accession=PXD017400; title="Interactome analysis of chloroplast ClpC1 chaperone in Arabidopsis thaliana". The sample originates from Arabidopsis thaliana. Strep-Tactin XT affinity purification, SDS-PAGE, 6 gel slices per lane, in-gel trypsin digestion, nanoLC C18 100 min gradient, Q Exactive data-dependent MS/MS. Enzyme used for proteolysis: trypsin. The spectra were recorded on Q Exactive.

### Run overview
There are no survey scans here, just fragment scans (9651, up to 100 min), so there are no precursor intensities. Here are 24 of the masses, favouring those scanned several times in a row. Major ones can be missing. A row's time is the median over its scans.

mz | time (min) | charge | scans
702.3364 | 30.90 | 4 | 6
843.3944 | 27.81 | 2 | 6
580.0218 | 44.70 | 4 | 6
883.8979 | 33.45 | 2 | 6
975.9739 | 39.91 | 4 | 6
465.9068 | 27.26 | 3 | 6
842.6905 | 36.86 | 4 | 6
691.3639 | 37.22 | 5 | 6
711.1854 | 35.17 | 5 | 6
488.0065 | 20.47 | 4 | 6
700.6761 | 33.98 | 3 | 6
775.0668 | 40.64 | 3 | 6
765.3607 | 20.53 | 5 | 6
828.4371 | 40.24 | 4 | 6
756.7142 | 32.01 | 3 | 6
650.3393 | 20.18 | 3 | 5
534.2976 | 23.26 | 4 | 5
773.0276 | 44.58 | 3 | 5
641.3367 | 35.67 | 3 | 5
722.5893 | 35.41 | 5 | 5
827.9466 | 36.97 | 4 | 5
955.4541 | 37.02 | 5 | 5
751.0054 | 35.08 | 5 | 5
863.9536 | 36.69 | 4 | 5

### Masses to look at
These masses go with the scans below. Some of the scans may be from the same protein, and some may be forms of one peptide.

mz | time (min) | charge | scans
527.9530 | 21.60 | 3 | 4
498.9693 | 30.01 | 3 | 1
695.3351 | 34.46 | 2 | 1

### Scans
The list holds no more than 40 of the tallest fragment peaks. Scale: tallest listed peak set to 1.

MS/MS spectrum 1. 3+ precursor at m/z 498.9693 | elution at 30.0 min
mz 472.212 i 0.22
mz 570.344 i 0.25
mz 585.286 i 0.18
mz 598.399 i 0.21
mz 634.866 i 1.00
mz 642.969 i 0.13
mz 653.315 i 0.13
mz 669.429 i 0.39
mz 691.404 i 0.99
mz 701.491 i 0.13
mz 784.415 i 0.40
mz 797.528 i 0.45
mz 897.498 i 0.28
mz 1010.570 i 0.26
Proposed sequence: ILEDNLKAIIKPQ
Confidence: 99%
Not ruled out: none
Interpreted peaks:
570.344	y(10)²⁺
585.286	b(5)
598.399	y(5)
634.866	y(11)²⁺
669.429	y(6)
691.404	y(12)²⁺
797.528	y(7)
897.498	b(8)
1010.570	b(9)

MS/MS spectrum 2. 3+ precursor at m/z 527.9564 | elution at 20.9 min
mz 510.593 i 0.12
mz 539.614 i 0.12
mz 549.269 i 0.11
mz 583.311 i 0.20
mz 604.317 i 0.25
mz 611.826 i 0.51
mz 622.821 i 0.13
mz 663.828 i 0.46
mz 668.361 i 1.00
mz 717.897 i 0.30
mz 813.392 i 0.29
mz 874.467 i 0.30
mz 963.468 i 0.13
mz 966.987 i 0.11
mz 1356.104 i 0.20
Proposed sequence: FVIGGPHGDAGLTGRK
Confidence: 90%
Not ruled out: none
Interpreted peaks:
583.311	y(12)²⁺
611.826	b(13)²⁺
668.361	y(14)²⁺
717.897	y(15)²⁺
874.467	y(9)

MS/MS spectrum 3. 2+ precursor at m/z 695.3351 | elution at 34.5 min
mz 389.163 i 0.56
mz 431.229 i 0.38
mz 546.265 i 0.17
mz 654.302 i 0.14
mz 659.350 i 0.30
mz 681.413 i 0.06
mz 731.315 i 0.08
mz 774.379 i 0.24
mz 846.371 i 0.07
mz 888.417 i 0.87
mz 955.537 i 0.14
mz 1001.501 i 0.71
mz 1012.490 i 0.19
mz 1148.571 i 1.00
Proposed sequence: SVDSLNPFM(ox)HAR
Confidence: 75%
Not ruled out: none of these (25%)
Interpreted peaks:
389.163	b(4)
774.379	y(6)
888.417	y(7)
1001.501	y(8)

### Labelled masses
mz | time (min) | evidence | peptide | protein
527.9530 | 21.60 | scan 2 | FVIGGPHGDAGLTGRK | METK4 (or a close relative)
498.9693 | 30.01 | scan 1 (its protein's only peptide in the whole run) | ILEDNLKAIIKPQ | ABCE2 (rests on one peptide)
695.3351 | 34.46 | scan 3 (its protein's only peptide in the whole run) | SVDSLNPFM(ox)HAR (uncertain) | At3g58610, if the peptide is right (rests on one peptide)